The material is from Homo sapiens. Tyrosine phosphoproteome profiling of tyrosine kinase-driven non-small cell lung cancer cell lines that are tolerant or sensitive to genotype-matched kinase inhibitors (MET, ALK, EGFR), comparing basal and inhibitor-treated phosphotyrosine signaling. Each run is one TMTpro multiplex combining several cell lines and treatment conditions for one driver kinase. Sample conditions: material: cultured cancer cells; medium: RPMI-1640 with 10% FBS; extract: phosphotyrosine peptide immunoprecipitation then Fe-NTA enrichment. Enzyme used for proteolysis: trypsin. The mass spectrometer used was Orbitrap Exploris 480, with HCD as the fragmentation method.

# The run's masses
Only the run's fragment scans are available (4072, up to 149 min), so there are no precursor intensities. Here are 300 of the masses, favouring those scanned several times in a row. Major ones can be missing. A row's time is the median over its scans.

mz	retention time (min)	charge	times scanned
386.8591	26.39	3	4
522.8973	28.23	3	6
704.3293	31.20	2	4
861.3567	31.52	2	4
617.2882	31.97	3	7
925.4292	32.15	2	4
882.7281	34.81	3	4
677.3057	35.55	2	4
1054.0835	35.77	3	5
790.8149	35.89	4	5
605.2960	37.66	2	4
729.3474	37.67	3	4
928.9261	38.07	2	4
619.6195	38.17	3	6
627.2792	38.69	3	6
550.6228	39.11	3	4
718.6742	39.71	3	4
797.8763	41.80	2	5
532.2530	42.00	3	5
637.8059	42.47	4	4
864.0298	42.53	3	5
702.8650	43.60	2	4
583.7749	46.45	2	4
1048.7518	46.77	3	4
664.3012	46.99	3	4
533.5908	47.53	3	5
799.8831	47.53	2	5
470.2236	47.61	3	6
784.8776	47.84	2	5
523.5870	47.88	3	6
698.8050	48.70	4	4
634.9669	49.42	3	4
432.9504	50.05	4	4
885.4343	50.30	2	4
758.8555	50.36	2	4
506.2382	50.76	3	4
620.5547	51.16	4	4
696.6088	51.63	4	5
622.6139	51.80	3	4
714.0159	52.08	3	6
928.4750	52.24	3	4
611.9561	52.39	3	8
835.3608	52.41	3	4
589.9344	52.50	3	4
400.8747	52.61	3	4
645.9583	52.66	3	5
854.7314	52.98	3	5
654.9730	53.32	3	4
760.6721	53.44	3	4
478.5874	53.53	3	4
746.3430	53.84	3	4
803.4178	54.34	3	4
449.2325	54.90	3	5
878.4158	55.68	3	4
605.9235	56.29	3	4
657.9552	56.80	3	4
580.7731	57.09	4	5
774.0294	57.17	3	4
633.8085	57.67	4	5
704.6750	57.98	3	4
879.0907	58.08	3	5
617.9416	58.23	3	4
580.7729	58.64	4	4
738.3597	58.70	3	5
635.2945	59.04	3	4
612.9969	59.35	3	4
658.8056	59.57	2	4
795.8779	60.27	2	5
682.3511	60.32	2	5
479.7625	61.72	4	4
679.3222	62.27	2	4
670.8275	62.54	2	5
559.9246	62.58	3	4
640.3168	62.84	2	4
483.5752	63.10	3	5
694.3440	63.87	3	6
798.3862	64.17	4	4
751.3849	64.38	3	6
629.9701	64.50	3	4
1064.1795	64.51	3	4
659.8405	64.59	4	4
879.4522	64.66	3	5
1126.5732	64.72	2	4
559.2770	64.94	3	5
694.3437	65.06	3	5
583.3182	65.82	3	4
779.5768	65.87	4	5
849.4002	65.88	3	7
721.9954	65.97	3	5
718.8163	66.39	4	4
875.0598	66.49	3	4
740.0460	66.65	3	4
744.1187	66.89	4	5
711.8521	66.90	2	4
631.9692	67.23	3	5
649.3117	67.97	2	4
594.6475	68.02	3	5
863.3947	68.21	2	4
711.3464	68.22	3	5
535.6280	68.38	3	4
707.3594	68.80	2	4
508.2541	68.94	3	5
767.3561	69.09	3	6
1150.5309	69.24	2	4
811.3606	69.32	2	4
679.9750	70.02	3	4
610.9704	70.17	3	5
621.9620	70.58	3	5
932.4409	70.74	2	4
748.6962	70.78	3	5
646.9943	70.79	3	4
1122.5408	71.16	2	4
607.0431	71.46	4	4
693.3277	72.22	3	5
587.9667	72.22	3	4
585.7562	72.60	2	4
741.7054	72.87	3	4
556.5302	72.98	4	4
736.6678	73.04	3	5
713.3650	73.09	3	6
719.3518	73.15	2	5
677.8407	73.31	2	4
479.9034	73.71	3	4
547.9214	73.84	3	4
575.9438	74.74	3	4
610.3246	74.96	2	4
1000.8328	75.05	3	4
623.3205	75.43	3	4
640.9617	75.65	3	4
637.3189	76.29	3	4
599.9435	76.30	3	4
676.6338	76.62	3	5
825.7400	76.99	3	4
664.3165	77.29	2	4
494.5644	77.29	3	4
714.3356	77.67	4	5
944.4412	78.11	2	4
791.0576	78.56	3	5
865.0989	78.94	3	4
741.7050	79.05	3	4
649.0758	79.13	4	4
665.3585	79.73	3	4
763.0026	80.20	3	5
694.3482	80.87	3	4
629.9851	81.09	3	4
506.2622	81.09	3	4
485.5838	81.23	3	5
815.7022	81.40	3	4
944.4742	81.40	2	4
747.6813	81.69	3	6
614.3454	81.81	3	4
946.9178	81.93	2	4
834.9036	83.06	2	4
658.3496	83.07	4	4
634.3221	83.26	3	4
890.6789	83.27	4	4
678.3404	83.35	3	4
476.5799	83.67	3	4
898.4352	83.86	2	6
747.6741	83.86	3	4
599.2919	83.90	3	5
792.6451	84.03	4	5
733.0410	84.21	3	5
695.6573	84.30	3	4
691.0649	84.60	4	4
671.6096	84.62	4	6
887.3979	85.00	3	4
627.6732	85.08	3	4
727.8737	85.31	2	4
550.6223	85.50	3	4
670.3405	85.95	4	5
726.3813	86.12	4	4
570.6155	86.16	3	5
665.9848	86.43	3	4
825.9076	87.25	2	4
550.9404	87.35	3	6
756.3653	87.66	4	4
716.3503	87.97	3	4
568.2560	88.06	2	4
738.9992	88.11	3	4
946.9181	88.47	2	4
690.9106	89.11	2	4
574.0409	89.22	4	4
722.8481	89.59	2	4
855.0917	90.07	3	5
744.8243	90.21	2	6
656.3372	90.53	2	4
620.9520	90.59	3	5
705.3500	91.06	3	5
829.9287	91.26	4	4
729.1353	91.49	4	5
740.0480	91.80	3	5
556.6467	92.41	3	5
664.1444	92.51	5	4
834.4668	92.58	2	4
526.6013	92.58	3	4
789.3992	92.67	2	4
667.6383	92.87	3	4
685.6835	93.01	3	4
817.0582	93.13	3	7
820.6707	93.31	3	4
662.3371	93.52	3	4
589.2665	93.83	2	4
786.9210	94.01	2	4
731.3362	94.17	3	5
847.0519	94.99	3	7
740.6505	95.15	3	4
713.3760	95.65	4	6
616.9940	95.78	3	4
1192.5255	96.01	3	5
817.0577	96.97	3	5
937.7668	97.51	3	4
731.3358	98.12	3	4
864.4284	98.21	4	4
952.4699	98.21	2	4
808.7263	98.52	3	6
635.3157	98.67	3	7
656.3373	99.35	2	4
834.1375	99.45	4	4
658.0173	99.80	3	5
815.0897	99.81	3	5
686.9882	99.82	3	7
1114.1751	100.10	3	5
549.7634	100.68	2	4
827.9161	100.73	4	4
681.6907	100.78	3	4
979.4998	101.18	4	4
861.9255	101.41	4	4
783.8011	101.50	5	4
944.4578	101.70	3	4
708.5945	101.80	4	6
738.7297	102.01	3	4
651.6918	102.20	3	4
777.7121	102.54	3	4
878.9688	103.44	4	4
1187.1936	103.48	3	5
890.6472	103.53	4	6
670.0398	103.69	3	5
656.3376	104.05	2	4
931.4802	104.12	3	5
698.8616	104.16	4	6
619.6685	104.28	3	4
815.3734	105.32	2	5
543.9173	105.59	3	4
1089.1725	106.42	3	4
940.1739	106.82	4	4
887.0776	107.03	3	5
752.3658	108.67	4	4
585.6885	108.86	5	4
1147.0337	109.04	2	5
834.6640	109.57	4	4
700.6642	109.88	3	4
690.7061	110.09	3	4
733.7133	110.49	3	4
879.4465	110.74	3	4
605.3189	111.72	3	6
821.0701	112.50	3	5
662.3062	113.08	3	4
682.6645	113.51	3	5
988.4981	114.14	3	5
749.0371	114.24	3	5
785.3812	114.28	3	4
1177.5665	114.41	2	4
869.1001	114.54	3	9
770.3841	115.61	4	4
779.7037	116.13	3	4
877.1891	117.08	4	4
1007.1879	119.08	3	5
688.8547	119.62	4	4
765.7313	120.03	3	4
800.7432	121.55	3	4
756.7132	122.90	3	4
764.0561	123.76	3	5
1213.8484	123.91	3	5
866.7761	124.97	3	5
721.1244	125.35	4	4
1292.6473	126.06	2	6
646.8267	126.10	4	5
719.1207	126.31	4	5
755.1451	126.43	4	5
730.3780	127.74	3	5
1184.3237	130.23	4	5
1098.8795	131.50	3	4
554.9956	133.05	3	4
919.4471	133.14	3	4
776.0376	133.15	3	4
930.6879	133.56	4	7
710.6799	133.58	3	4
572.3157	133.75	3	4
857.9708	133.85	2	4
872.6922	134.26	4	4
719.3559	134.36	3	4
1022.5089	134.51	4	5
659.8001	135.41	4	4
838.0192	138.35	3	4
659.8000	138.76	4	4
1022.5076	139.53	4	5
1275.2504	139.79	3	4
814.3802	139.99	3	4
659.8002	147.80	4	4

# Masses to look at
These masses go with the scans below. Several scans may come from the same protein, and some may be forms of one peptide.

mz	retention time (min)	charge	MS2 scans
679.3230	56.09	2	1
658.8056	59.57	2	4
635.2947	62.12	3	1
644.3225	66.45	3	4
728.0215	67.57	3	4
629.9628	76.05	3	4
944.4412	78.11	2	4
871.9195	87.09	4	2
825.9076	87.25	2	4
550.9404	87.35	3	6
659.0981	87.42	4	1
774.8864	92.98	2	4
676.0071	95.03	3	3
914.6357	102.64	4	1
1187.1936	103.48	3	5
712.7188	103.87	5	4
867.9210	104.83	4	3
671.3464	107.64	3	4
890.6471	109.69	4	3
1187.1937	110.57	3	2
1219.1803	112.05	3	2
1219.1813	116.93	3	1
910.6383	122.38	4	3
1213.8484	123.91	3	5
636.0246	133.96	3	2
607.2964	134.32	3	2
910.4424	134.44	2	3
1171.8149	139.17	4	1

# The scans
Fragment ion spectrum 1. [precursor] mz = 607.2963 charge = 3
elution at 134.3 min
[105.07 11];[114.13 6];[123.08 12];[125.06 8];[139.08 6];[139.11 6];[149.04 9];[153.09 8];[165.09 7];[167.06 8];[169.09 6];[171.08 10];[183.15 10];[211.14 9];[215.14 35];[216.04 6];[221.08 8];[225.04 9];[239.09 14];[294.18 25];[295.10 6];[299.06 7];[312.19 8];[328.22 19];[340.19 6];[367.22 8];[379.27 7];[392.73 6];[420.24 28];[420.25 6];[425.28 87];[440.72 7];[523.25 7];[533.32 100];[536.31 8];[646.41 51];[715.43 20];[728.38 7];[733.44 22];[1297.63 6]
Candidate: (+304.21)-DLLSC(+57.02)TSSEPLT(+79.97)L
Match confidence: 0.99
Fragment matches:
* 183.15 = int PL-28
* 211.14 = int PL
* 215.14 = y2-98
* 295.10 = y2-18
* 328.22 = y3-98
* 340.19 = int EPL
* 420.24 = b1
* 425.28 = y4-98
* 523.25 = y4
* 533.32 = b2
* 646.41 = b3
* 715.43 = b4-18
* 728.38 = y7-98
* 733.44 = b4
* 1297.63 = b9

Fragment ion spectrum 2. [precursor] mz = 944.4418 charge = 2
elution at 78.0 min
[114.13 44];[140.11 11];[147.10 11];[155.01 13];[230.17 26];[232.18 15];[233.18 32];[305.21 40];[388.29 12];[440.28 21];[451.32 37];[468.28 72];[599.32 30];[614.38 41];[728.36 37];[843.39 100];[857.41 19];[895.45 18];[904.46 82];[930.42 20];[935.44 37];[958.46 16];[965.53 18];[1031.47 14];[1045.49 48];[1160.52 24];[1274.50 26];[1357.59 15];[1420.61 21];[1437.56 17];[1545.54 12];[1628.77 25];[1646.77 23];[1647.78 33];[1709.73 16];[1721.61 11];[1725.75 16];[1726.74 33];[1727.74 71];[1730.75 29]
Candidate: (+304.21)-YMEDSTY(+79.97)YK(+304.21)
Match confidence: 0.99
Fragment matches:
* 305.21 = whole tag
* 440.28 = a1
* 451.32 = y1
* 468.28 = b1
* 599.32 = b2
* 614.38 = y2
* 728.36 = b3
* 843.39 = b4
* 857.41 = y3
* 895.45 = precursor-98^2+
* 930.42 = b5
* 935.44 = precursor-18^2+
* 958.46 = y4
* 1031.47 = b6
* 1045.49 = y5
* 1160.52 = y6
* 1274.50 = b7
* 1420.61 = y8
* 1437.56 = b8

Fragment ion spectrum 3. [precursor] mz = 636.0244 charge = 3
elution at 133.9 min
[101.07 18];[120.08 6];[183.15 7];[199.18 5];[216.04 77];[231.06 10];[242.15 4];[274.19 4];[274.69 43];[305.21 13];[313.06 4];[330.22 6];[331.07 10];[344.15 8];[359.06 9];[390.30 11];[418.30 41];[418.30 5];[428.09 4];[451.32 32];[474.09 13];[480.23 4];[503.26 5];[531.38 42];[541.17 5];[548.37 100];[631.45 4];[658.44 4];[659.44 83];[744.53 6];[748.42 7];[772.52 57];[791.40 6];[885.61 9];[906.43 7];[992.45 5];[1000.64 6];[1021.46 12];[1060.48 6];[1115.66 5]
Candidate: (+304.21)-IIQLLDDY(+79.97)PK(+304.21)
Match confidence: 0.99
Fragment matches:
* 101.07 = Q immonium
* 216.04 = Y(ph) immonium
* 231.06 = int DD
* 242.15 = int IQ
* 274.69 = y2^2+
* 305.21 = whole tag
* 331.07 = int DY(+79.97)-28
* 344.15 = int LDD
* 359.06 = int DY(+79.97)
* 390.30 = a1
* 418.30 = b1
* 451.32 = y1
* 474.09 = int DDY(+79.97)
* 531.38 = b2
* 548.37 = y2
* 631.45 = a3
* 659.44 = b3
* 744.53 = a4
* 772.52 = b4
* 791.40 = y3
* 885.61 = b5
* 906.43 = y4
* 1000.64 = b6
* 1021.46 = y5
* 1115.66 = b7

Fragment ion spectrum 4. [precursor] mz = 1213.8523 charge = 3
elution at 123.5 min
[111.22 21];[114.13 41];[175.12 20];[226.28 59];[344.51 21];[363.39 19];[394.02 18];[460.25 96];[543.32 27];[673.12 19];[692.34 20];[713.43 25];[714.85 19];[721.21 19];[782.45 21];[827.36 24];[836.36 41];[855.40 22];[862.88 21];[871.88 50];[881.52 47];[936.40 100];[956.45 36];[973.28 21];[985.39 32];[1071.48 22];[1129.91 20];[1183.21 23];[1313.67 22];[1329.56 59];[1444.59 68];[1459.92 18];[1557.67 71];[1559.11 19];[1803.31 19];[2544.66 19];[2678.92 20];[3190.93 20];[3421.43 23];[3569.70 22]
Candidate: (+304.21)-THAVS(+79.97)VSETDDY(+79.97)AEIIDEEDTYTMPSTR
Match confidence: 0.60
Next best: (+304.21)-THAVSVS(+79.97)ETDDY(+79.97)AEIIDEEDTYTMPSTR (prob. 0.25); (+304.21)-THAVSVSET(+79.97)DDY(+79.97)AEIIDEEDTYTMPSTR (prob. 0.15)
Same sequence; the site is what is uncertain.
Fragment matches (top candidate):
* 175.12 = y1
* 460.25 = y4
* 543.32 = b2
* 692.34 = y6
* 713.43 = b4
* 714.85 = b11-98^2+
* 782.45 = b5-98
* 836.36 = b12-98^2+
* 855.40 = y7
* 871.88 = b13-98^2+
* 881.52 = b6-98
* 936.40 = b14-98^2+
* 956.45 = y8
* 985.39 = b14^2+
* 1071.48 = y9
* 1313.67 = b10-98
* 1329.56 = y11
* 1444.59 = y12
* 1557.67 = y13

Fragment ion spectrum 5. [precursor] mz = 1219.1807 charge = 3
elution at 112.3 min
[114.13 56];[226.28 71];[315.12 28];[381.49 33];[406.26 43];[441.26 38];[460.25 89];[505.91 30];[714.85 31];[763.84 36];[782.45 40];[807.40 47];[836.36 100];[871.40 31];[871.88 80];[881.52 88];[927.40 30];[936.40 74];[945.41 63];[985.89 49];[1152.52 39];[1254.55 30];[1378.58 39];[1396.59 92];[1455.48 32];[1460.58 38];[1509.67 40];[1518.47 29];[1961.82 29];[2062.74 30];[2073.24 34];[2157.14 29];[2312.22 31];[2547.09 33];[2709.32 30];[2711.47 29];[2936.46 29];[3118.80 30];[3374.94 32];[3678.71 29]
Candidate: (+304.21)-THAVS(+79.97)VSETDDY(+79.97)AEIIDEEDTYTM(+15.99)PSTR
Match confidence: 0.85
Next best: other (prob. 0.15)
Fragment matches:
* 406.26 = b1
* 441.26 = b6-98^2+
* 460.25 = y4
* 714.85 = b11-98^2+
* 763.84 = b11^2+
* 782.45 = b5-98
* 807.40 = y7-64
* 836.36 = b12-98^2+
* 871.40 = y7
* 871.88 = b13-98^2+
* 881.52 = b6-98
* 936.40 = b14-98^2+
* 1152.52 = y10-64
* 1396.59 = y12-64
* 1460.58 = y12
* 1509.67 = y13-64

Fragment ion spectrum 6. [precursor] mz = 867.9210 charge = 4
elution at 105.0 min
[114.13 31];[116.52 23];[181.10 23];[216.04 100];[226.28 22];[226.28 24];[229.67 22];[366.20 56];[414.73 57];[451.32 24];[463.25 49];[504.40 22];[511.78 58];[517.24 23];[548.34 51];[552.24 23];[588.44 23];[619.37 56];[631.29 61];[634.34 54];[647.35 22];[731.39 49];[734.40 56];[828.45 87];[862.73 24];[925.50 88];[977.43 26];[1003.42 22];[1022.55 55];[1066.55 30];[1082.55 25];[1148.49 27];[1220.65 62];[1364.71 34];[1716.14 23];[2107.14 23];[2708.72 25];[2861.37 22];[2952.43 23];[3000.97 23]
Candidate: (+304.21)-GSVADY(+79.97)GNLMENQDLLGSPTPPPPPPHQR
Match confidence: 0.90
Fragment matches:
* 216.04 = Y(ph) immonium
* 366.20 = y6^2+
* 414.73 = y7^2+
* 463.25 = y8^2+
* 511.78 = y9^2+
* 548.34 = b3
* 619.37 = b4
* 634.34 = y5
* 731.39 = y6
* 734.40 = b5
* 828.45 = y7
* 925.50 = y8
* 977.43 = b6
* 1022.55 = y9
* 1148.49 = b8
* 1220.65 = y11
* 1364.71 = y13

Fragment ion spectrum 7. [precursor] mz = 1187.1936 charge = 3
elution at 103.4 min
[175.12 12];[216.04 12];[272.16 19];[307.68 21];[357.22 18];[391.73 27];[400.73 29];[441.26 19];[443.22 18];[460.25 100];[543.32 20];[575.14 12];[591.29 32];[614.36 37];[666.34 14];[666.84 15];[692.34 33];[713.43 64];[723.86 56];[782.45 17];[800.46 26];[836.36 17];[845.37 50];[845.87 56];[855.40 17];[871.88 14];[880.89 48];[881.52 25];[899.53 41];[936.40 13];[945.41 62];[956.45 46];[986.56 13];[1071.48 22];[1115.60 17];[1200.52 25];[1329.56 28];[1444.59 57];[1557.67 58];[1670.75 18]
Candidate: (+304.21)-THAVSVSETDDY(+79.97)AEIIDEEDTYTMPSTR
Match confidence: 0.99
Fragment matches:
* 175.12 = y1
* 216.04 = Y(ph) immonium
* 272.16 = b2^2+
* 307.68 = b3^2+
* 357.22 = b4^2+
* 391.73 = b5-18^2+
* 400.73 = b5^2+
* 441.26 = b6-18^2+
* 443.22 = y4-17
* 460.25 = y4
* 543.32 = b2
* 575.14 = int TDDY(+79.97)
* 591.29 = y5
* 614.36 = b3
* 666.34 = b10^2+
* 666.84 = b10^2+ isotope
* 692.34 = y6
* 713.43 = b4
* 723.86 = b11^2+
* 782.45 = b5-18
* 800.46 = b5
* 836.36 = b12-18^2+
* 845.37 = b12^2+
* 845.87 = b12^2+ isotope
* 855.40 = y7
* 871.88 = b13-18^2+
* 880.89 = b13^2+
* 881.52 = b6-18
* 899.53 = b6
* 936.40 = b14-18^2+
* 945.41 = b14^2+
* 956.45 = y8
* 986.56 = b7
* 1071.48 = y9
* 1115.60 = b8
* 1200.52 = y10
* 1329.56 = y11
* 1444.59 = y12
* 1557.67 = y13
* 1670.75 = y14

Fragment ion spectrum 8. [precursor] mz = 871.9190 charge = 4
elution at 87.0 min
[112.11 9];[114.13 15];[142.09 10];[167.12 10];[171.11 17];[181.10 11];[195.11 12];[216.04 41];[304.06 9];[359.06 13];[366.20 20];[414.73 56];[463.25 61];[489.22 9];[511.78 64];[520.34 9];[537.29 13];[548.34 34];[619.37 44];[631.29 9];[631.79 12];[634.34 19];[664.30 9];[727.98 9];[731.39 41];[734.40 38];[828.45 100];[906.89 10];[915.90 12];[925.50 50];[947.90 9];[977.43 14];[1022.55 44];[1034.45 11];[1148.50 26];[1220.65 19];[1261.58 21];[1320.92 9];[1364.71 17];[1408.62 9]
Compared with scan 6, this peptide measures about 15.99 Da heavier. Recurring here: that scan's y7, y7^2+, y8, y8^2+, y9, y9^2+, y11 and y13.
Candidate: (+304.21)-GSVADY(+79.97)GNLM(+15.99)ENQDLLGSPTPPPPPPHQR
Match confidence: 0.99
Fragment matches:
* 167.12 = int PP-28
* 171.11 = int VA
* 195.11 = int PP
* 216.04 = Y(ph) immonium
* 359.06 = int DY(+79.97)
* 366.20 = y6^2+
* 414.73 = y7^2+
* 463.25 = y8^2+
* 511.78 = y9^2+
* 520.34 = a3
* 537.29 = y4
* 548.34 = b3
* 619.37 = b4
* 634.34 = y5
* 731.39 = y6
* 734.40 = b5
* 828.45 = y7
* 925.50 = y8
* 977.43 = b6
* 1022.55 = y9
* 1034.45 = b7
* 1148.50 = b8
* 1220.65 = y11
* 1261.58 = b9
* 1364.71 = y13
* 1408.62 = b10

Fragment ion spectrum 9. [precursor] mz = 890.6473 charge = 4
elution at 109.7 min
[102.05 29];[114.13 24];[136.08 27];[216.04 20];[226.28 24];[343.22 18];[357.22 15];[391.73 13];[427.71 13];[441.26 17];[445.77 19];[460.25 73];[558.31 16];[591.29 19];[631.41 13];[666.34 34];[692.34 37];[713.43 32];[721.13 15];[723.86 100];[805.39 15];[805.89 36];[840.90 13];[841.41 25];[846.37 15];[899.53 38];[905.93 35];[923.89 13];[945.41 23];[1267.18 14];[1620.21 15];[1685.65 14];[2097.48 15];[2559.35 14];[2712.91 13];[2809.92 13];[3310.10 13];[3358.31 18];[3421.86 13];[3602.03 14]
The same neutral mass as scan 7, in a different charge state, but 6 min later. A modification may sit on another residue here, which would move the fragments between the two sites. Recurring here: scan 7's b4, b4^2+, b6, b10^2+, b11^2+, y4, y5 and y6.
Candidate: (+304.21)-THAVSVSETDDYAEIIDEEDTY(+79.97)TMPSTR
Match confidence: 0.65
Next best: (+304.21)-THAVSVSETDDYAEIIDEEDT(+79.97)YTMPSTR (prob. 0.15); (+304.21)-THAVSVSETDDY(+79.97)AEIIDEEDTYTMPSTR (prob. 0.10)
Same sequence; the site is what is uncertain.
Fragment matches (top candidate):
* 102.05 = E immonium
* 136.08 = Y immonium
* 216.04 = Y(ph) immonium
* 357.22 = b4^2+
* 391.73 = b5-18^2+
* 441.26 = b6-18^2+
* 460.25 = y4
* 558.31 = b8^2+
* 591.29 = y5
* 666.34 = b10^2+
* 692.34 = y6
* 713.43 = b4
* 723.86 = b11^2+
* 805.39 = b12^2+
* 840.90 = b13^2+
* 841.41 = b13^2+ isotope
* 899.53 = b6

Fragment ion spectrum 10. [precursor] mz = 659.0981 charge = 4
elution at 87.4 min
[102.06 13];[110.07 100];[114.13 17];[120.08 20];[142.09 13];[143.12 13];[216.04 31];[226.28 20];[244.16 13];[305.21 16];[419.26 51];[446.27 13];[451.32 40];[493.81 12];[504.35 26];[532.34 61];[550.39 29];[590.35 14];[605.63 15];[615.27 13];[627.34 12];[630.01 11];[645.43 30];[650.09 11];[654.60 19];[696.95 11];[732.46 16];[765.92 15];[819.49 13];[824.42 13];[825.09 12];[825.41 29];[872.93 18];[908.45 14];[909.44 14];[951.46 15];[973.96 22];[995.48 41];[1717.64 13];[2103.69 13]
Candidate: (+304.21)-NILSSADY(+79.97)VERGQEHVK(+304.21)
Match confidence: 0.99
Fragment matches:
* 102.06 = E immonium
* 110.07 = H immonium
* 216.04 = Y(ph) immonium
* 305.21 = whole tag
* 419.26 = b1
* 451.32 = y1
* 504.35 = a2
* 532.34 = b2
* 550.39 = y2
* 605.63 = y12^3+
* 645.43 = b3
* 732.46 = b4
* 819.49 = b5
* 909.44 = b13^2+
* 951.46 = y13^2+
* 973.96 = b14^2+

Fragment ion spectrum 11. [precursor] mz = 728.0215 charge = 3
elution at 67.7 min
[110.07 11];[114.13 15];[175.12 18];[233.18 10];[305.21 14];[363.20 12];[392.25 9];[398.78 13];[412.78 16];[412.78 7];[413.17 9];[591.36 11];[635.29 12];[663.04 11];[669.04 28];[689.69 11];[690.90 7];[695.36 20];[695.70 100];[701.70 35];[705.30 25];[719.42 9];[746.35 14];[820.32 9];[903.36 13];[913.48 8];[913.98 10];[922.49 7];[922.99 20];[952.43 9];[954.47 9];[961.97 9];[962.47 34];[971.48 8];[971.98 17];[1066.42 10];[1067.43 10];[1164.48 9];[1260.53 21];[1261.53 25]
Candidate: (+304.21)-SK(+304.21)PPYT(+79.97)DY(+79.97)VSTR
Match confidence: 0.99
Fragment matches:
* 175.12 = y1
* 305.21 = whole tag
* 363.20 = y3
* 392.25 = b1
* 412.78 = b2^2+
* 591.36 = b5^2+
* 695.36 = precursor-98^3+
* 705.30 = y5
* 820.32 = y6
* 903.36 = y7-98
* 1066.42 = y8-98
* 1067.43 = y8-98 isotope
* 1260.53 = y10-98
* 1261.53 = y10-98 isotope

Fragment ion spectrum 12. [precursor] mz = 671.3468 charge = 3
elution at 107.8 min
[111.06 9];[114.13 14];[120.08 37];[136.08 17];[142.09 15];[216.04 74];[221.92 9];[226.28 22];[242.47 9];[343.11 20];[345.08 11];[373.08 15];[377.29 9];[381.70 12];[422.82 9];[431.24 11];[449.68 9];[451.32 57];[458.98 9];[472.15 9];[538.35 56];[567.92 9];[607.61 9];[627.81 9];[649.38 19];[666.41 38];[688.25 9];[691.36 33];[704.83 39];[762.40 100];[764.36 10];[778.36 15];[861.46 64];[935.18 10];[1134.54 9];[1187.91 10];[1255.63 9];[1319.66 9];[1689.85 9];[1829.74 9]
Candidate: (+304.21)-AAEDAVY(+79.97)ELQSK(+304.21)
Match confidence: 0.99
Fragment matches:
* 136.08 = Y immonium
* 216.04 = Y(ph) immonium
* 343.11 = int VY(+79.97)
* 345.08 = int Y(+79.97)E-28
* 373.08 = int Y(+79.97)E
* 451.32 = y1
* 472.15 = int VY(+79.97)E
* 538.35 = y2
* 649.38 = y3-17
* 666.41 = y3
* 691.36 = b4
* 762.40 = b5
* 861.46 = b6
* 1134.54 = y6-17

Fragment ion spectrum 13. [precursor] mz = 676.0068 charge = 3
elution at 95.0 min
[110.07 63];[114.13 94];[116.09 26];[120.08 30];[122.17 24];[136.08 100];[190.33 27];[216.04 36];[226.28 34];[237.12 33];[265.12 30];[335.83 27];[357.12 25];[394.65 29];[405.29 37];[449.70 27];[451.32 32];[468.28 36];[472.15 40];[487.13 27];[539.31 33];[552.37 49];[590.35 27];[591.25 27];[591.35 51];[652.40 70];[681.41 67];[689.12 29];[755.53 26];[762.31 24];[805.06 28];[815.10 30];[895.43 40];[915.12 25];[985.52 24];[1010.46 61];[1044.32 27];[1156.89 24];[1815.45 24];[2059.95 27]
Candidate: (+304.21)-YALY(+79.97)DATYETK(+304.21)
Match confidence: 0.99
Fragment matches:
* 136.08 = Y immonium
* 216.04 = Y(ph) immonium
* 451.32 = y1
* 468.28 = b1
* 472.15 = int LY(+79.97)D
* 539.31 = b2
* 552.37 = y2
* 652.40 = b3
* 681.41 = y3
* 895.43 = b4
* 1010.46 = b5

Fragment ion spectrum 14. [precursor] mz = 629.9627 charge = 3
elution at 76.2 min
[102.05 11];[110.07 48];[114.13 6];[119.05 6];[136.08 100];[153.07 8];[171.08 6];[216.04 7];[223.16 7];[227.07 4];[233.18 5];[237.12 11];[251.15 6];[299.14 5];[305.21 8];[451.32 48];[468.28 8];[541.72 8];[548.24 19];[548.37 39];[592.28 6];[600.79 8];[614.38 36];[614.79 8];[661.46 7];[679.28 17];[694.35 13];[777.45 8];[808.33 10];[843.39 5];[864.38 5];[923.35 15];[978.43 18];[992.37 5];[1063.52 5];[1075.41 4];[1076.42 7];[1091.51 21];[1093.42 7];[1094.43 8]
Candidate: (+304.21)-Y(+79.97)MEDSTYYK(+304.21)
Match confidence: 0.99
Fragment matches:
* 102.05 = E immonium
* 136.08 = Y immonium
* 216.04 = Y(ph) immonium
* 305.21 = whole tag
* 451.32 = y1
* 548.24 = b1
* 614.38 = y2
* 679.28 = b2
* 777.45 = y3
* 808.33 = b3
* 923.35 = b4
* 992.37 = b5-18
* 1093.42 = b6-18
* 1094.43 = b6-18 isotope

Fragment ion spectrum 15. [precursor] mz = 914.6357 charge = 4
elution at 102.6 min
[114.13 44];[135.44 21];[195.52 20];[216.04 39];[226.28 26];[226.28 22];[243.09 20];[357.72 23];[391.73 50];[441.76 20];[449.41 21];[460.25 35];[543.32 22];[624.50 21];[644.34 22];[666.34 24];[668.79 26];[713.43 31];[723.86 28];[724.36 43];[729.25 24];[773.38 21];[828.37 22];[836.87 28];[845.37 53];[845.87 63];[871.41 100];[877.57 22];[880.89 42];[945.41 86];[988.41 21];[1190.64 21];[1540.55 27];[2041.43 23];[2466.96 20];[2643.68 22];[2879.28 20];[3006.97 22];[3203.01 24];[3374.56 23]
Compared with scan 7, this peptide measures about 95.95 Da heavier. Shared peaks include that scan's b2, b4, b10^2+, b11^2+, b12^2+, b13^2+, b14^2+ and y4. Moved by the same mass: scan 7's y12 to 1540.55.
Candidate: (+304.21)-THAVSVSETDDY(+79.97)AEIIDEEDTY(+79.97)TM(+15.99)PSTR
Match confidence: 0.90
Fragment matches:
* 216.04 = Y(ph) immonium
* 391.73 = b5-18^2+
* 460.25 = y4
* 543.32 = b2
* 644.34 = y6-64
* 666.34 = b10^2+
* 713.43 = b4
* 723.86 = b11^2+
* 724.36 = b11^2+ isotope
* 845.37 = b12^2+
* 845.87 = b12^2+ isotope
* 880.89 = b13^2+
* 945.41 = b14^2+
* 988.41 = y8-64
* 1540.55 = y12

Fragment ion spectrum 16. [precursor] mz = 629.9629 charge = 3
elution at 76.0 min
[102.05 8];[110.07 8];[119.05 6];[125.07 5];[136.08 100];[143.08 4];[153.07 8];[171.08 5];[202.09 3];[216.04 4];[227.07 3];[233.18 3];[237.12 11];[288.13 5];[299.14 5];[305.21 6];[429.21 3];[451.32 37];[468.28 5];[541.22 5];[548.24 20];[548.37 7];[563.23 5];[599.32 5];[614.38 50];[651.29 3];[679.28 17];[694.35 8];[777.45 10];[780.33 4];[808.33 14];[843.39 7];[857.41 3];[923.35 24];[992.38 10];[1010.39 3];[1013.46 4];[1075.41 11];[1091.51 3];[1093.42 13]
The same precursor as scan 14 and at about the same time. The peaks in common include that scan's b1, b2, b3, b4, y1, y2 and y3.
Candidate: (+304.21)-Y(+79.97)MEDSTYYK(+304.21)
Match confidence: 0.99
Fragment matches:
* 102.05 = E immonium
* 136.08 = Y immonium
* 216.04 = Y(ph) immonium
* 305.21 = whole tag
* 451.32 = y1
* 548.24 = b1
* 614.38 = y2
* 651.29 = a2
* 679.28 = b2
* 777.45 = y3
* 780.33 = a3
* 808.33 = b3
* 923.35 = b4
* 992.38 = b5-18
* 1010.39 = b5
* 1093.42 = b6-18

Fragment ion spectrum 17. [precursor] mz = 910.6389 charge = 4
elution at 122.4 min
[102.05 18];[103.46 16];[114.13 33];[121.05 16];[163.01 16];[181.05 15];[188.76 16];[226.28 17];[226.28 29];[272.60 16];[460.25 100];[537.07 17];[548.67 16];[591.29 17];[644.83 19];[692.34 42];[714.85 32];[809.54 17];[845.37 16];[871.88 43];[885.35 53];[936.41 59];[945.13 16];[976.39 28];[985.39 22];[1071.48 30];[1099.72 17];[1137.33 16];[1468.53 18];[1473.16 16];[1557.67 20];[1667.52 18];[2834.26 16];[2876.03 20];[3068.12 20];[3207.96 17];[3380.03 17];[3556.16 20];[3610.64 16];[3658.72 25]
Candidate: (+304.21)-THAVS(+79.97)VSETDDY(+79.97)AEIIDEEDTYTMPSTR
Match confidence: 0.35
Next best: (+304.21)-T(+79.97)HAVSVSETDDY(+79.97)AEIIDEEDTYTMPSTR (prob. 0.25); (+304.21)-THAVSVS(+79.97)ETDDY(+79.97)AEIIDEEDTYTMPSTR (prob. 0.10); (+304.21)-THAVSVSET(+79.97)DDY(+79.97)AEIIDEEDTYTMPSTR (prob. 0.10); other (prob. 0.20)
Same sequence; the site is what is uncertain.
Fragment matches (top candidate):
* 102.05 = E immonium
* 460.25 = y4
* 591.29 = y5
* 692.34 = y6
* 714.85 = b11-98^2+
* 871.88 = b13-98^2+
* 885.35 = b12^2+
* 936.41 = b14-98^2+
* 976.39 = b14-18^2+
* 985.39 = b14^2+
* 1071.48 = y9
* 1557.67 = y13

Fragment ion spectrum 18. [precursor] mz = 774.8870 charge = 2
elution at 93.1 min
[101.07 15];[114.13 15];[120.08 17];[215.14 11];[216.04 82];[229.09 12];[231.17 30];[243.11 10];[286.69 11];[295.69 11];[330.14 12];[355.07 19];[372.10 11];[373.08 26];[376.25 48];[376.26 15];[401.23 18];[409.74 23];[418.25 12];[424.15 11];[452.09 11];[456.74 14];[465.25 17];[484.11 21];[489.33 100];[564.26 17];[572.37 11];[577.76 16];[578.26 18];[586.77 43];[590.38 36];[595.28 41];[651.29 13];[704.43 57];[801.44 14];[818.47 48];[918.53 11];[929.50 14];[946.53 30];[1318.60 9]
Candidate: (+304.21)-AITNNQY(+79.97)EIV
Match confidence: 0.99
Fragment matches:
* 101.07 = Q immonium
* 215.14 = int IT
* 216.04 = Y(ph) immonium
* 229.09 = int NN
* 231.17 = y2
* 243.11 = int NQ
* 330.14 = int TNN
* 355.07 = int Y(+79.97)E-18
* 372.10 = int QY(+79.97)
* 373.08 = int Y(+79.97)E
* 376.25 = b1
* 489.33 = b2
* 572.37 = b3-18
* 590.38 = b3
* 704.43 = b4
* 801.44 = b5-17
* 818.47 = b5
* 918.53 = a6
* 929.50 = b6-17
* 946.53 = b6
* 1318.60 = b8

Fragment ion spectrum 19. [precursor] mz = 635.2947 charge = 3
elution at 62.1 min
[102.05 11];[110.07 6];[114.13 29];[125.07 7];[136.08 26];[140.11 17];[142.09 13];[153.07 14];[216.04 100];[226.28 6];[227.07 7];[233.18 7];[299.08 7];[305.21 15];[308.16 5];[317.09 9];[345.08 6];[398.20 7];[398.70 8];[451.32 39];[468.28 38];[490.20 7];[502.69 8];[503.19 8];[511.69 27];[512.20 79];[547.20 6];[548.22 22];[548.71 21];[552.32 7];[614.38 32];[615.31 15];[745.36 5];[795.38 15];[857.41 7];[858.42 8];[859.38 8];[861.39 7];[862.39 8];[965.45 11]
Compared with scan 2, this peptide measures about 15.99 Da heavier. The peaks in common include that scan's b1, y1, y2 and y3. Moved by the same mass: scan 2's b2 to 615.31, b4 to 859.38.
Candidate: (+304.21)-YM(+15.99)EDSTY(+79.97)YK(+304.21)
Match confidence: 0.95
Fragment matches:
* 102.05 = E immonium
* 136.08 = Y immonium
* 216.04 = Y(ph) immonium
* 305.21 = whole tag
* 451.32 = y1
* 468.28 = b1
* 614.38 = y2
* 615.31 = b2
* 795.38 = b4-64
* 857.41 = y3
* 859.38 = b4

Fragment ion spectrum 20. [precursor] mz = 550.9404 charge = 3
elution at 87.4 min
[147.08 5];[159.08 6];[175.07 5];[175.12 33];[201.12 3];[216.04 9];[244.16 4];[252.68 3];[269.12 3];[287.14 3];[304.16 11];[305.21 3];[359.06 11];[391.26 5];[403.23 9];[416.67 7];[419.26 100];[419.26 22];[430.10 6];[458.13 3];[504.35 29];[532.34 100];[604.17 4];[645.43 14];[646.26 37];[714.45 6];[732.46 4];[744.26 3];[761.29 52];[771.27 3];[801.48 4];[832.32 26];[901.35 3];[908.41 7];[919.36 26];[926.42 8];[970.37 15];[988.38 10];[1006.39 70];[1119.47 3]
Against scan 10, this peptide measures about 982.56 Da lighter. Shared peaks include scan 10's b1, b2, b3 and b4.
Candidate: (+304.21)-NILSSADY(+79.97)VER
Match confidence: 0.99
Fragment matches:
* 147.08 = int SS-28
* 159.08 = int SA
* 175.07 = int SS
* 175.12 = y1
* 201.12 = int LS
* 216.04 = Y(ph) immonium
* 287.14 = y2-17
* 304.16 = y2
* 305.21 = whole tag
* 359.06 = int DY(+79.97)
* 391.26 = a1
* 403.23 = y3
* 416.67 = y6^2+
* 419.26 = b1
* 430.10 = int ADY(+79.97)
* 458.13 = int DY(+79.97)V
* 504.35 = a2
* 532.34 = b2
* 645.43 = b3
* 646.26 = y4
* 714.45 = b4-18
* 732.46 = b4
* 744.26 = y5-17
* 761.29 = y5
* 801.48 = b5-18
* 832.32 = y6
* 901.35 = y7-18
* 919.36 = y7
* 988.38 = y8-18
* 1006.39 = y8
* 1119.47 = y9

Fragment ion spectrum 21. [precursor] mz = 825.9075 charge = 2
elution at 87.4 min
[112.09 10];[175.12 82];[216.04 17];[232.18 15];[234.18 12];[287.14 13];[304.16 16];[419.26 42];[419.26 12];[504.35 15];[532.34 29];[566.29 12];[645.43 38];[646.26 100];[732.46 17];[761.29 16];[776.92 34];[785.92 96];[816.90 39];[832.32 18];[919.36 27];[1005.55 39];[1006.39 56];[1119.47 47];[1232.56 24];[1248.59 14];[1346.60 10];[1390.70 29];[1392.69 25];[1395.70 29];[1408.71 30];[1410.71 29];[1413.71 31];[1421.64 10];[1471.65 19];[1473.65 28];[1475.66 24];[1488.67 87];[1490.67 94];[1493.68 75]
Same neutral mass as scan 20, in a different charge state and at about the same time. Recurring here: scan 20's y1, y2, y4, y5, y6, y7, y8 and y9.
Candidate: (+304.21)-NILSSADY(+79.97)VER
Match confidence: 0.99
Fragment matches:
* 112.09 = R-17 immonium
* 175.12 = y1
* 216.04 = Y(ph) immonium
* 287.14 = y2-17
* 304.16 = y2
* 419.26 = b1
* 504.35 = a2
* 532.34 = b2
* 645.43 = b3
* 646.26 = y4
* 732.46 = b4
* 761.29 = y5
* 776.92 = precursor-98^2+
* 816.90 = precursor-18^2+
* 832.32 = y6
* 919.36 = y7
* 1005.55 = b7
* 1006.39 = y8
* 1119.47 = y9
* 1232.56 = y10
* 1248.59 = b8

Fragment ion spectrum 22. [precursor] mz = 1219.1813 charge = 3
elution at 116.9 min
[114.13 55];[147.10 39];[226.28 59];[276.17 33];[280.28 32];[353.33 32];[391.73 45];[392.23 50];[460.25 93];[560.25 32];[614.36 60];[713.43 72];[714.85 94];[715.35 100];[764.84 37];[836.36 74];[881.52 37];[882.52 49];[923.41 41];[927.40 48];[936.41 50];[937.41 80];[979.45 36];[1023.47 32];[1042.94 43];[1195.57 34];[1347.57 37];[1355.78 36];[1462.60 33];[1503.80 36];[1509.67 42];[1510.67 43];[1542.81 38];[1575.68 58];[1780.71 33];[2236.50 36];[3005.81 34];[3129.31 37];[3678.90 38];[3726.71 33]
Compared with scan 7, this peptide measures about 95.96 Da heavier. Shared peaks include that scan's b3, b4 and y4.
Candidate: (+304.21)-THAVS(+79.97)VSETDDY(+79.97)AEIIDEEDTYTM(+15.99)PSTR
Match confidence: 0.85
Next best: other (prob. 0.15)
Fragment matches:
* 276.17 = y2
* 391.73 = b5-98^2+
* 460.25 = y4
* 614.36 = b3
* 713.43 = b4
* 714.85 = b11-98^2+
* 715.35 = b11-98^2+ isotope
* 836.36 = b12-98^2+
* 881.52 = b6-98
* 936.41 = b14-98^2+
* 1023.47 = y9-64
* 1195.57 = b8
* 1509.67 = y13-64
* 1510.67 = y13-64 isotope

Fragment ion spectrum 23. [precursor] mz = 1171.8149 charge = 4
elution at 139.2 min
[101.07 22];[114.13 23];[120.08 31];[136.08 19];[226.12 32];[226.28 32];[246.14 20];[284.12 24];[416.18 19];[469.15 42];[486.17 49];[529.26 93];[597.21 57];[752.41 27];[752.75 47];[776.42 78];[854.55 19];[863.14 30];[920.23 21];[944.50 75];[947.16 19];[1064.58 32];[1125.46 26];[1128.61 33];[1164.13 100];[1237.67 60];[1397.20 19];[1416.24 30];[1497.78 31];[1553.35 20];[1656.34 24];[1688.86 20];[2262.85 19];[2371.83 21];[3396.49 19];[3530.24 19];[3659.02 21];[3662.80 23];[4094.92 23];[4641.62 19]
Candidate: (+304.21)-K(+304.21)EPEERPTFEYLQAFLEDYFTSTEPQY(+79.97)QPGENL
Match confidence: 0.90
Fragment matches:
* 101.07 = Q immonium
* 120.08 = F immonium
* 136.08 = Y immonium
* 226.12 = int PQ
* 246.14 = y2
* 284.12 = int PGE
* 469.15 = int PQY(+79.97)
* 529.26 = y5
* 597.21 = int PQY(+79.97)Q
* 752.75 = b13^3+
* 776.42 = b14^3+
* 863.14 = b16^3+
* 944.50 = b18^3+
* 1064.58 = b12^2+
* 1125.46 = y9
* 1128.61 = b13^2+
* 1164.13 = b14^2+
* 1237.67 = b15^2+
* 1416.24 = b18^2+
* 1497.78 = b19^2+
* 1656.34 = b22-18^2+

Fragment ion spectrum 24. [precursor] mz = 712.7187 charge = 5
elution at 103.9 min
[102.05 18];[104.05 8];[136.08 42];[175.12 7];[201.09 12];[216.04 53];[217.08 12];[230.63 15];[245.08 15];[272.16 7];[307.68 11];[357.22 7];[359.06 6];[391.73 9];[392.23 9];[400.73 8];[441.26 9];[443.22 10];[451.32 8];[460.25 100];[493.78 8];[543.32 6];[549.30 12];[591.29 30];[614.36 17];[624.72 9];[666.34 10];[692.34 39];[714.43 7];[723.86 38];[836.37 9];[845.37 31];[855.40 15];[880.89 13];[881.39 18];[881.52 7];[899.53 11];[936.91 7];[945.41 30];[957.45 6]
Same neutral mass as scan 7, at another charge. The peaks in common include that scan's b12^2+, b13^2+, b14^2+, y1, y4, y5, y6 and y7.
Candidate: (+304.21)-THAVSVSETDDY(+79.97)AEIIDEEDTYTMPSTR
Match confidence: 0.99
Fragment matches:
* 102.05 = E immonium
* 104.05 = M immonium
* 136.08 = Y immonium
* 175.12 = y1
* 201.09 = int AE
* 216.04 = Y(ph) immonium
* 217.08 = int SE
* 230.63 = y4^2+
* 245.08 = int DE
* 272.16 = b2^2+
* 307.68 = b3^2+
* 357.22 = b4^2+
* 359.06 = int DY(+79.97)
* 391.73 = b5-18^2+
* 392.23 = b5-18^2+ isotope
* 400.73 = b5^2+
* 441.26 = b6-18^2+
* 443.22 = y4-17
* 460.25 = y4
* 493.78 = b7^2+
* 543.32 = b2
* 549.30 = b8-18^2+
* 591.29 = y5
* 614.36 = b3
* 666.34 = b10^2+
* 692.34 = y6
* 723.86 = b11^2+
* 836.37 = b12-18^2+
* 845.37 = b12^2+
* 855.40 = y7
* 880.89 = b13^2+
* 881.39 = b13^2+ isotope
* 881.52 = b6-18
* 899.53 = b6
* 945.41 = b14^2+

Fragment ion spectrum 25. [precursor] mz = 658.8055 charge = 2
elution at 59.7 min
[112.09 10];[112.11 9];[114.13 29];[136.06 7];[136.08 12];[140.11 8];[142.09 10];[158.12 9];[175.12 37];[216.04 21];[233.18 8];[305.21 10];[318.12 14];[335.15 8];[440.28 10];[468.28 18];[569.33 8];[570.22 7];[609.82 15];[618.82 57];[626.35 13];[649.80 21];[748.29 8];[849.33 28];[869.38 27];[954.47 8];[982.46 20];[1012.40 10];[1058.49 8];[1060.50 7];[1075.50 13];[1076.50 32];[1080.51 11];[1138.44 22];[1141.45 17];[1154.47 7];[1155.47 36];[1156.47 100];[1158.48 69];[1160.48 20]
Candidate: (+304.21)-YTGY(+79.97)LC(+57.02)R
Match confidence: 0.99
Fragment matches:
* 112.09 = R-17 immonium
* 136.08 = Y immonium
* 175.12 = y1
* 216.04 = Y(ph) immonium
* 305.21 = whole tag
* 318.12 = y2-17
* 335.15 = y2
* 440.28 = a1
* 468.28 = b1
* 569.33 = b2
* 609.82 = precursor-98^2+
* 626.35 = b3
* 649.80 = precursor-18^2+
* 748.29 = y5
* 849.33 = y6
* 869.38 = b4
* 954.47 = a5
* 982.46 = b5

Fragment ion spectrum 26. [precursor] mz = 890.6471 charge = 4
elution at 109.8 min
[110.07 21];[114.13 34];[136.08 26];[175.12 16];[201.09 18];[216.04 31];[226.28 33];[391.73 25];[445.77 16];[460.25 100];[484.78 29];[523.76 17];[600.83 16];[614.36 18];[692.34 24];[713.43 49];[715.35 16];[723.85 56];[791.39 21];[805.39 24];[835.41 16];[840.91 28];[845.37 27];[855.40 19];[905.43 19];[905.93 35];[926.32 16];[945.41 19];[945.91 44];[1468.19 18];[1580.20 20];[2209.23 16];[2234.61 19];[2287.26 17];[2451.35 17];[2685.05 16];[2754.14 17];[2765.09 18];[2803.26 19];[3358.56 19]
Candidate: (+304.21)-THAVSVSETDDYAEIIDEEDTY(+79.97)TMPSTR
Match confidence: 0.35
Next best: (+304.21)-THAVSVSETDDYAEIIDEEDT(+79.97)YTMPSTR (prob. 0.35); (+304.21)-THAVSVSETDDY(+79.97)AEIIDEEDTYTMPSTR (prob. 0.20)
Same sequence; the site is what is uncertain.
Fragment matches (top candidate):
* 110.07 = H immonium
* 136.08 = Y immonium
* 175.12 = y1
* 201.09 = int AE
* 216.04 = Y(ph) immonium
* 391.73 = b5-18^2+
* 460.25 = y4
* 484.78 = b7-18^2+
* 614.36 = b3
* 692.34 = y6
* 713.43 = b4
* 723.85 = b11^2+
* 805.39 = b12^2+
* 840.91 = b13^2+
* 905.43 = b14^2+
* 905.93 = b14^2+ isotope

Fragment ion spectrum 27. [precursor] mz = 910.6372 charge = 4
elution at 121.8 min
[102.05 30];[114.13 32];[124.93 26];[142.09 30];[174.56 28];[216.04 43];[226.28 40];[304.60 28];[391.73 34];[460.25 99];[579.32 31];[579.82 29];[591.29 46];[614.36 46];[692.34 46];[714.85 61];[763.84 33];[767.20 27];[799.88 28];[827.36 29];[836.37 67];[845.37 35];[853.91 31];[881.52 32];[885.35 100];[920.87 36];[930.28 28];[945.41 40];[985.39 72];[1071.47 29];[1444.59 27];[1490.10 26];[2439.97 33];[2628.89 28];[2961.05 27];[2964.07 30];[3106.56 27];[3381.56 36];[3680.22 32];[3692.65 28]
Against scan 7, this peptide measures about 79.96 Da heavier. Recurring here: scan 7's b3, y4, y5, y6, y9 and y12. Moved by the same mass, divided by the ion's charge: that scan's b11^2+ to 763.84, b12^2+ to 885.35, b13^2+ to 920.87, b14^2+ to 985.39.
Candidate: (+304.21)-THAVS(+79.97)VSETDDY(+79.97)AEIIDEEDTYTMPSTR
Match confidence: 0.85
Next best: other (prob. 0.15)
Fragment matches:
* 102.05 = E immonium
* 216.04 = Y(ph) immonium
* 391.73 = b5-98^2+
* 460.25 = y4
* 591.29 = y5
* 614.36 = b3
* 692.34 = y6
* 714.85 = b11-98^2+
* 763.84 = b11^2+
* 836.37 = b12-98^2+
* 881.52 = b6-98
* 885.35 = b12^2+
* 920.87 = b13^2+
* 985.39 = b14^2+
* 1071.47 = y9
* 1444.59 = y12

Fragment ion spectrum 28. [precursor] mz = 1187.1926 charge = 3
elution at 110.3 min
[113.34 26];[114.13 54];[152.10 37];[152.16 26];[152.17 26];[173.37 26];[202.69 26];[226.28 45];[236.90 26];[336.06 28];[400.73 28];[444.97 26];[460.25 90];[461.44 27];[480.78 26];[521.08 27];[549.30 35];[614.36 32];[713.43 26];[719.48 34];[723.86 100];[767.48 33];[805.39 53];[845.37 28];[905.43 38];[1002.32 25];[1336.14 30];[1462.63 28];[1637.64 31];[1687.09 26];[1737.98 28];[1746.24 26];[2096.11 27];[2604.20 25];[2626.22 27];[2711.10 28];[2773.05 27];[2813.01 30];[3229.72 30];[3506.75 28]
Same neutral mass as scan 24, at another charge, but 6 min later. A modification may sit on another residue here, which would move the fragments between the two sites. Recurring here: that scan's b3, b5^2+, b11^2+ and y4.
Candidate: (+304.21)-THAVSVSETDDYAEIIDEEDTY(+79.97)TMPSTR
Match confidence: 0.90
Fragment matches:
* 400.73 = b5^2+
* 460.25 = y4
* 549.30 = b8-18^2+
* 614.36 = b3
* 713.43 = b4
* 723.86 = b11^2+
* 805.39 = b12^2+
* 905.43 = b14^2+
* 1637.64 = y13

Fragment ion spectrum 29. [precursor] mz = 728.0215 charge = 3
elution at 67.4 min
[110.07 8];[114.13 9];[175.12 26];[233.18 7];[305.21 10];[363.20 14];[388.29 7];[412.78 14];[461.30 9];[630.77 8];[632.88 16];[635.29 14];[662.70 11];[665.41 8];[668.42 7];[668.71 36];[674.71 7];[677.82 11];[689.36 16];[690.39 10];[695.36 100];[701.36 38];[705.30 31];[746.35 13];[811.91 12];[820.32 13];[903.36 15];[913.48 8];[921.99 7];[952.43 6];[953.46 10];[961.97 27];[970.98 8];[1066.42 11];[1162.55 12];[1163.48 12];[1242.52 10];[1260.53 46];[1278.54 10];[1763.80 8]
Same precursor as scan 11 and at about the same time. The peaks in common include scan 11's b2^2+, y1, y3, y5 and y6.
Candidate: (+304.21)-SK(+304.21)PPYT(+79.97)DY(+79.97)VSTR
Match confidence: 0.99
Fragment matches:
* 175.12 = y1
* 305.21 = whole tag
* 363.20 = y3
* 412.78 = b2^2+
* 461.30 = b3^2+
* 630.77 = y10-98^2+
* 632.88 = b6-98^2+
* 690.39 = b7-98^2+
* 695.36 = precursor-98^3+
* 705.30 = y5
* 811.91 = b8-98^2+
* 820.32 = y6
* 903.36 = y7-98
* 1066.42 = y8-98
* 1163.48 = y9-98
* 1260.53 = y10-98

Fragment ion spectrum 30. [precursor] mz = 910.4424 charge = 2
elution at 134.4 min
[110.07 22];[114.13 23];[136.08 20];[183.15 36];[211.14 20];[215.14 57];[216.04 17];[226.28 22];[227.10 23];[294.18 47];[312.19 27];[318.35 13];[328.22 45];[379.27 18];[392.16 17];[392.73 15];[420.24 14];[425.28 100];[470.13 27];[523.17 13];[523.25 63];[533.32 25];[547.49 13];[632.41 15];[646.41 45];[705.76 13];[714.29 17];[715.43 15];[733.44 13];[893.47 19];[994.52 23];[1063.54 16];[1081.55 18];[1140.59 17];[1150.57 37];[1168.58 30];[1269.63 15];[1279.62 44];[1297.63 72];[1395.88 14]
The same neutral mass as scan 1, at another charge and at about the same time. Recurring here: scan 1's b1, b2, b3, b4, b9 and y4.
Candidate: (+304.21)-DLLSC(+57.02)TSSEPLT(+79.97)L
Match confidence: 0.99
Fragment matches:
* 183.15 = int PL-28
* 211.14 = int PL
* 215.14 = y2-98
* 227.10 = int EP
* 328.22 = y3-98
* 392.16 = int PLT(+79.97)
* 420.24 = b1
* 425.28 = y4-98
* 523.25 = y4
* 533.32 = b2
* 646.41 = b3
* 715.43 = b4-18
* 733.44 = b4
* 893.47 = b5
* 994.52 = b6
* 1063.54 = b7-18
* 1081.55 = b7
* 1140.59 = a8
* 1150.57 = b8-18
* 1168.58 = b8
* 1269.63 = a9
* 1279.62 = b9-18
* 1297.63 = b9

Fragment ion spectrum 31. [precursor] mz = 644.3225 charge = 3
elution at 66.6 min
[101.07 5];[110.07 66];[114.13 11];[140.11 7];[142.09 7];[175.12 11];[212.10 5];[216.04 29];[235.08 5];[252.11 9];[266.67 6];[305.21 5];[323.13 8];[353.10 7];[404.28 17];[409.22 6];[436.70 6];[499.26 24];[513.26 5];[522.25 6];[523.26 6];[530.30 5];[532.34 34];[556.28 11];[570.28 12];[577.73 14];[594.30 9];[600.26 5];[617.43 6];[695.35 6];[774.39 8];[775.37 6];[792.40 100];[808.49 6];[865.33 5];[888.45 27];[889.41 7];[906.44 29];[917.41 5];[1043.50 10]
Candidate: (+304.21)-VQIY(+79.97)HNPTANSFR
Match confidence: 0.99
Fragment matches:
* 101.07 = Q immonium
* 110.07 = H immonium
* 175.12 = y1
* 212.10 = int NP
* 216.04 = Y(ph) immonium
* 252.11 = int HN
* 305.21 = whole tag
* 404.28 = b1
* 409.22 = y3
* 513.26 = b5^2+
* 522.25 = y9^2+
* 523.26 = y4
* 532.34 = b2
* 570.28 = b6^2+
* 594.30 = y5
* 617.43 = a3
* 695.35 = y6
* 774.39 = y7-18
* 775.37 = y7-17
* 792.40 = y7
* 888.45 = b4
* 889.41 = y8-17
* 906.44 = y8
* 1043.50 = y9

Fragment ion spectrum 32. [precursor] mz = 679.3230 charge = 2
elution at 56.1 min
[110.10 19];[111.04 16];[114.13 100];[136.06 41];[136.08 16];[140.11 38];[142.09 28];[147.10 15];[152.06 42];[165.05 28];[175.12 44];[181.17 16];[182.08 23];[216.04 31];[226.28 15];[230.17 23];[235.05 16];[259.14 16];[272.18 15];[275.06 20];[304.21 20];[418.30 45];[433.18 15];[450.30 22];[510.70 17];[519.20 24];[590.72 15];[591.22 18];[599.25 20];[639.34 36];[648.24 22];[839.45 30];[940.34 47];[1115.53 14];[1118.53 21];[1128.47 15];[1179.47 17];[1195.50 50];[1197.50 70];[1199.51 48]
Candidate: (+304.21)-LYEEY(+79.97)TR
Match confidence: 0.98
Fragment matches:
* 136.08 = Y immonium
* 175.12 = y1
* 216.04 = Y(ph) immonium
* 259.14 = y2-17
* 418.30 = b1
* 519.20 = y3
* 648.24 = y4
* 839.45 = b4
* 940.34 = y6

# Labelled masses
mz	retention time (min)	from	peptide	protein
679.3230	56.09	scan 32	(+304.21)-LYEEY(+79.97)TR	PIK3R1 (or a close relative)
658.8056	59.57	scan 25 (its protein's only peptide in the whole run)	(+304.21)-YTGY(+79.97)LC(+57.02)R	PAXIP1 (rests on one peptide)
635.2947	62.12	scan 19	(+304.21)-YM(+15.99)EDSTY(+79.97)YK(+304.21)	PTK2
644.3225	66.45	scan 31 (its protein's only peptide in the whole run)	(+304.21)-VQIY(+79.97)HNPTANSFR	VASP (rests on one peptide)
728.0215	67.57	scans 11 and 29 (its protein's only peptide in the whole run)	(+304.21)-SK(+304.21)PPYT(+79.97)DY(+79.97)VSTR	CILK1 (rests on one peptide)
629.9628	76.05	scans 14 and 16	(+304.21)-Y(+79.97)MEDSTYYK(+304.21)	PTK2
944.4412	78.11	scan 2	(+304.21)-YMEDSTY(+79.97)YK(+304.21)	PTK2
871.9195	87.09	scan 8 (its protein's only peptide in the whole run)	(+304.21)-GSVADY(+79.97)GNLM(+15.99)ENQDLLGSPTPPPPPPHQR	DOCK1 (rests on one peptide)
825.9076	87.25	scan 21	(+304.21)-NILSSADY(+79.97)VER	STX4
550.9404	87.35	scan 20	(+304.21)-NILSSADY(+79.97)VER	STX4
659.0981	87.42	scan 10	(+304.21)-NILSSADY(+79.97)VERGQEHVK(+304.21)	STX4
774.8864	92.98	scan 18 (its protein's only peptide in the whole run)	(+304.21)-AITNNQY(+79.97)EIV	TSPAN6 (rests on one peptide)
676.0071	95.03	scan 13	(+304.21)-YALY(+79.97)DATYETK(+304.21)	CFL1 (or a close relative)
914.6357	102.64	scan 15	(+304.21)-THAVSVSETDDY(+79.97)AEIIDEEDTY(+79.97)TM(+15.99)PSTR	PTK2
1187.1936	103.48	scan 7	(+304.21)-THAVSVSETDDY(+79.97)AEIIDEEDTYTMPSTR	PTK2
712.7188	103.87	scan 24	(+304.21)-THAVSVSETDDY(+79.97)AEIIDEEDTYTMPSTR	PTK2
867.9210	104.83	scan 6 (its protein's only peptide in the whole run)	(+304.21)-GSVADY(+79.97)GNLMENQDLLGSPTPPPPPPHQR	DOCK1 (rests on one peptide)
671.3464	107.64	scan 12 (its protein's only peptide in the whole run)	(+304.21)-AAEDAVY(+79.97)ELQSK(+304.21)	EVPL (rests on one peptide)
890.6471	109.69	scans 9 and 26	(+304.21)-THAVSVSETDDYAEIIDEEDTY(+79.97)TMPSTR (site uncertain)	PTK2
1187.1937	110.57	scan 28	(+304.21)-THAVSVSETDDYAEIIDEEDTY(+79.97)TMPSTR	PTK2
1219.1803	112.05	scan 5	(+304.21)-THAVS(+79.97)VSETDDY(+79.97)AEIIDEEDTYTM(+15.99)PSTR	PTK2
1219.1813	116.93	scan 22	(+304.21)-THAVS(+79.97)VSETDDY(+79.97)AEIIDEEDTYTM(+15.99)PSTR	PTK2
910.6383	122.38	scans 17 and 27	(+304.21)-THAVS(+79.97)VSETDDY(+79.97)AEIIDEEDTYTMPSTR	PTK2
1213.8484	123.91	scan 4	(+304.21)-THAVS(+79.97)VSETDDY(+79.97)AEIIDEEDTYTMPSTR (site uncertain)	PTK2
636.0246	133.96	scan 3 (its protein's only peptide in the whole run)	(+304.21)-IIQLLDDY(+79.97)PK(+304.21)	RPLP0P6 (or a close relative) (rests on one peptide)
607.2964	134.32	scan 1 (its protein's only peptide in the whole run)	(+304.21)-DLLSC(+57.02)TSSEPLT(+79.97)L	TMEM54 (rests on one peptide)
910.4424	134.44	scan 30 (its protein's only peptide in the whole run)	(+304.21)-DLLSC(+57.02)TSSEPLT(+79.97)L	TMEM54 (rests on one peptide)
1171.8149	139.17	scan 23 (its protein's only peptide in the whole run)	(+304.21)-K(+304.21)EPEERPTFEYLQAFLEDYFTSTEPQY(+79.97)QPGENL	SRC (rests on one peptide)

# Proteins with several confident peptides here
- Scans 2, 4, 5, 7, 9, 14, 15, 16, 19, 22, 24, 26, 27 and 28: 2 peptides of Focal adhesion kinase 1 (PTK2, Q05397). These scans cover residues 386-413 and 570-578 of its 1052 residues. Scan 17 may belong here too.
- Scans 10, 20 and 21: 2 peptides of Syntaxin-4 (STX4, Q12846). These scans cover residues 244-260 of its 297 residues.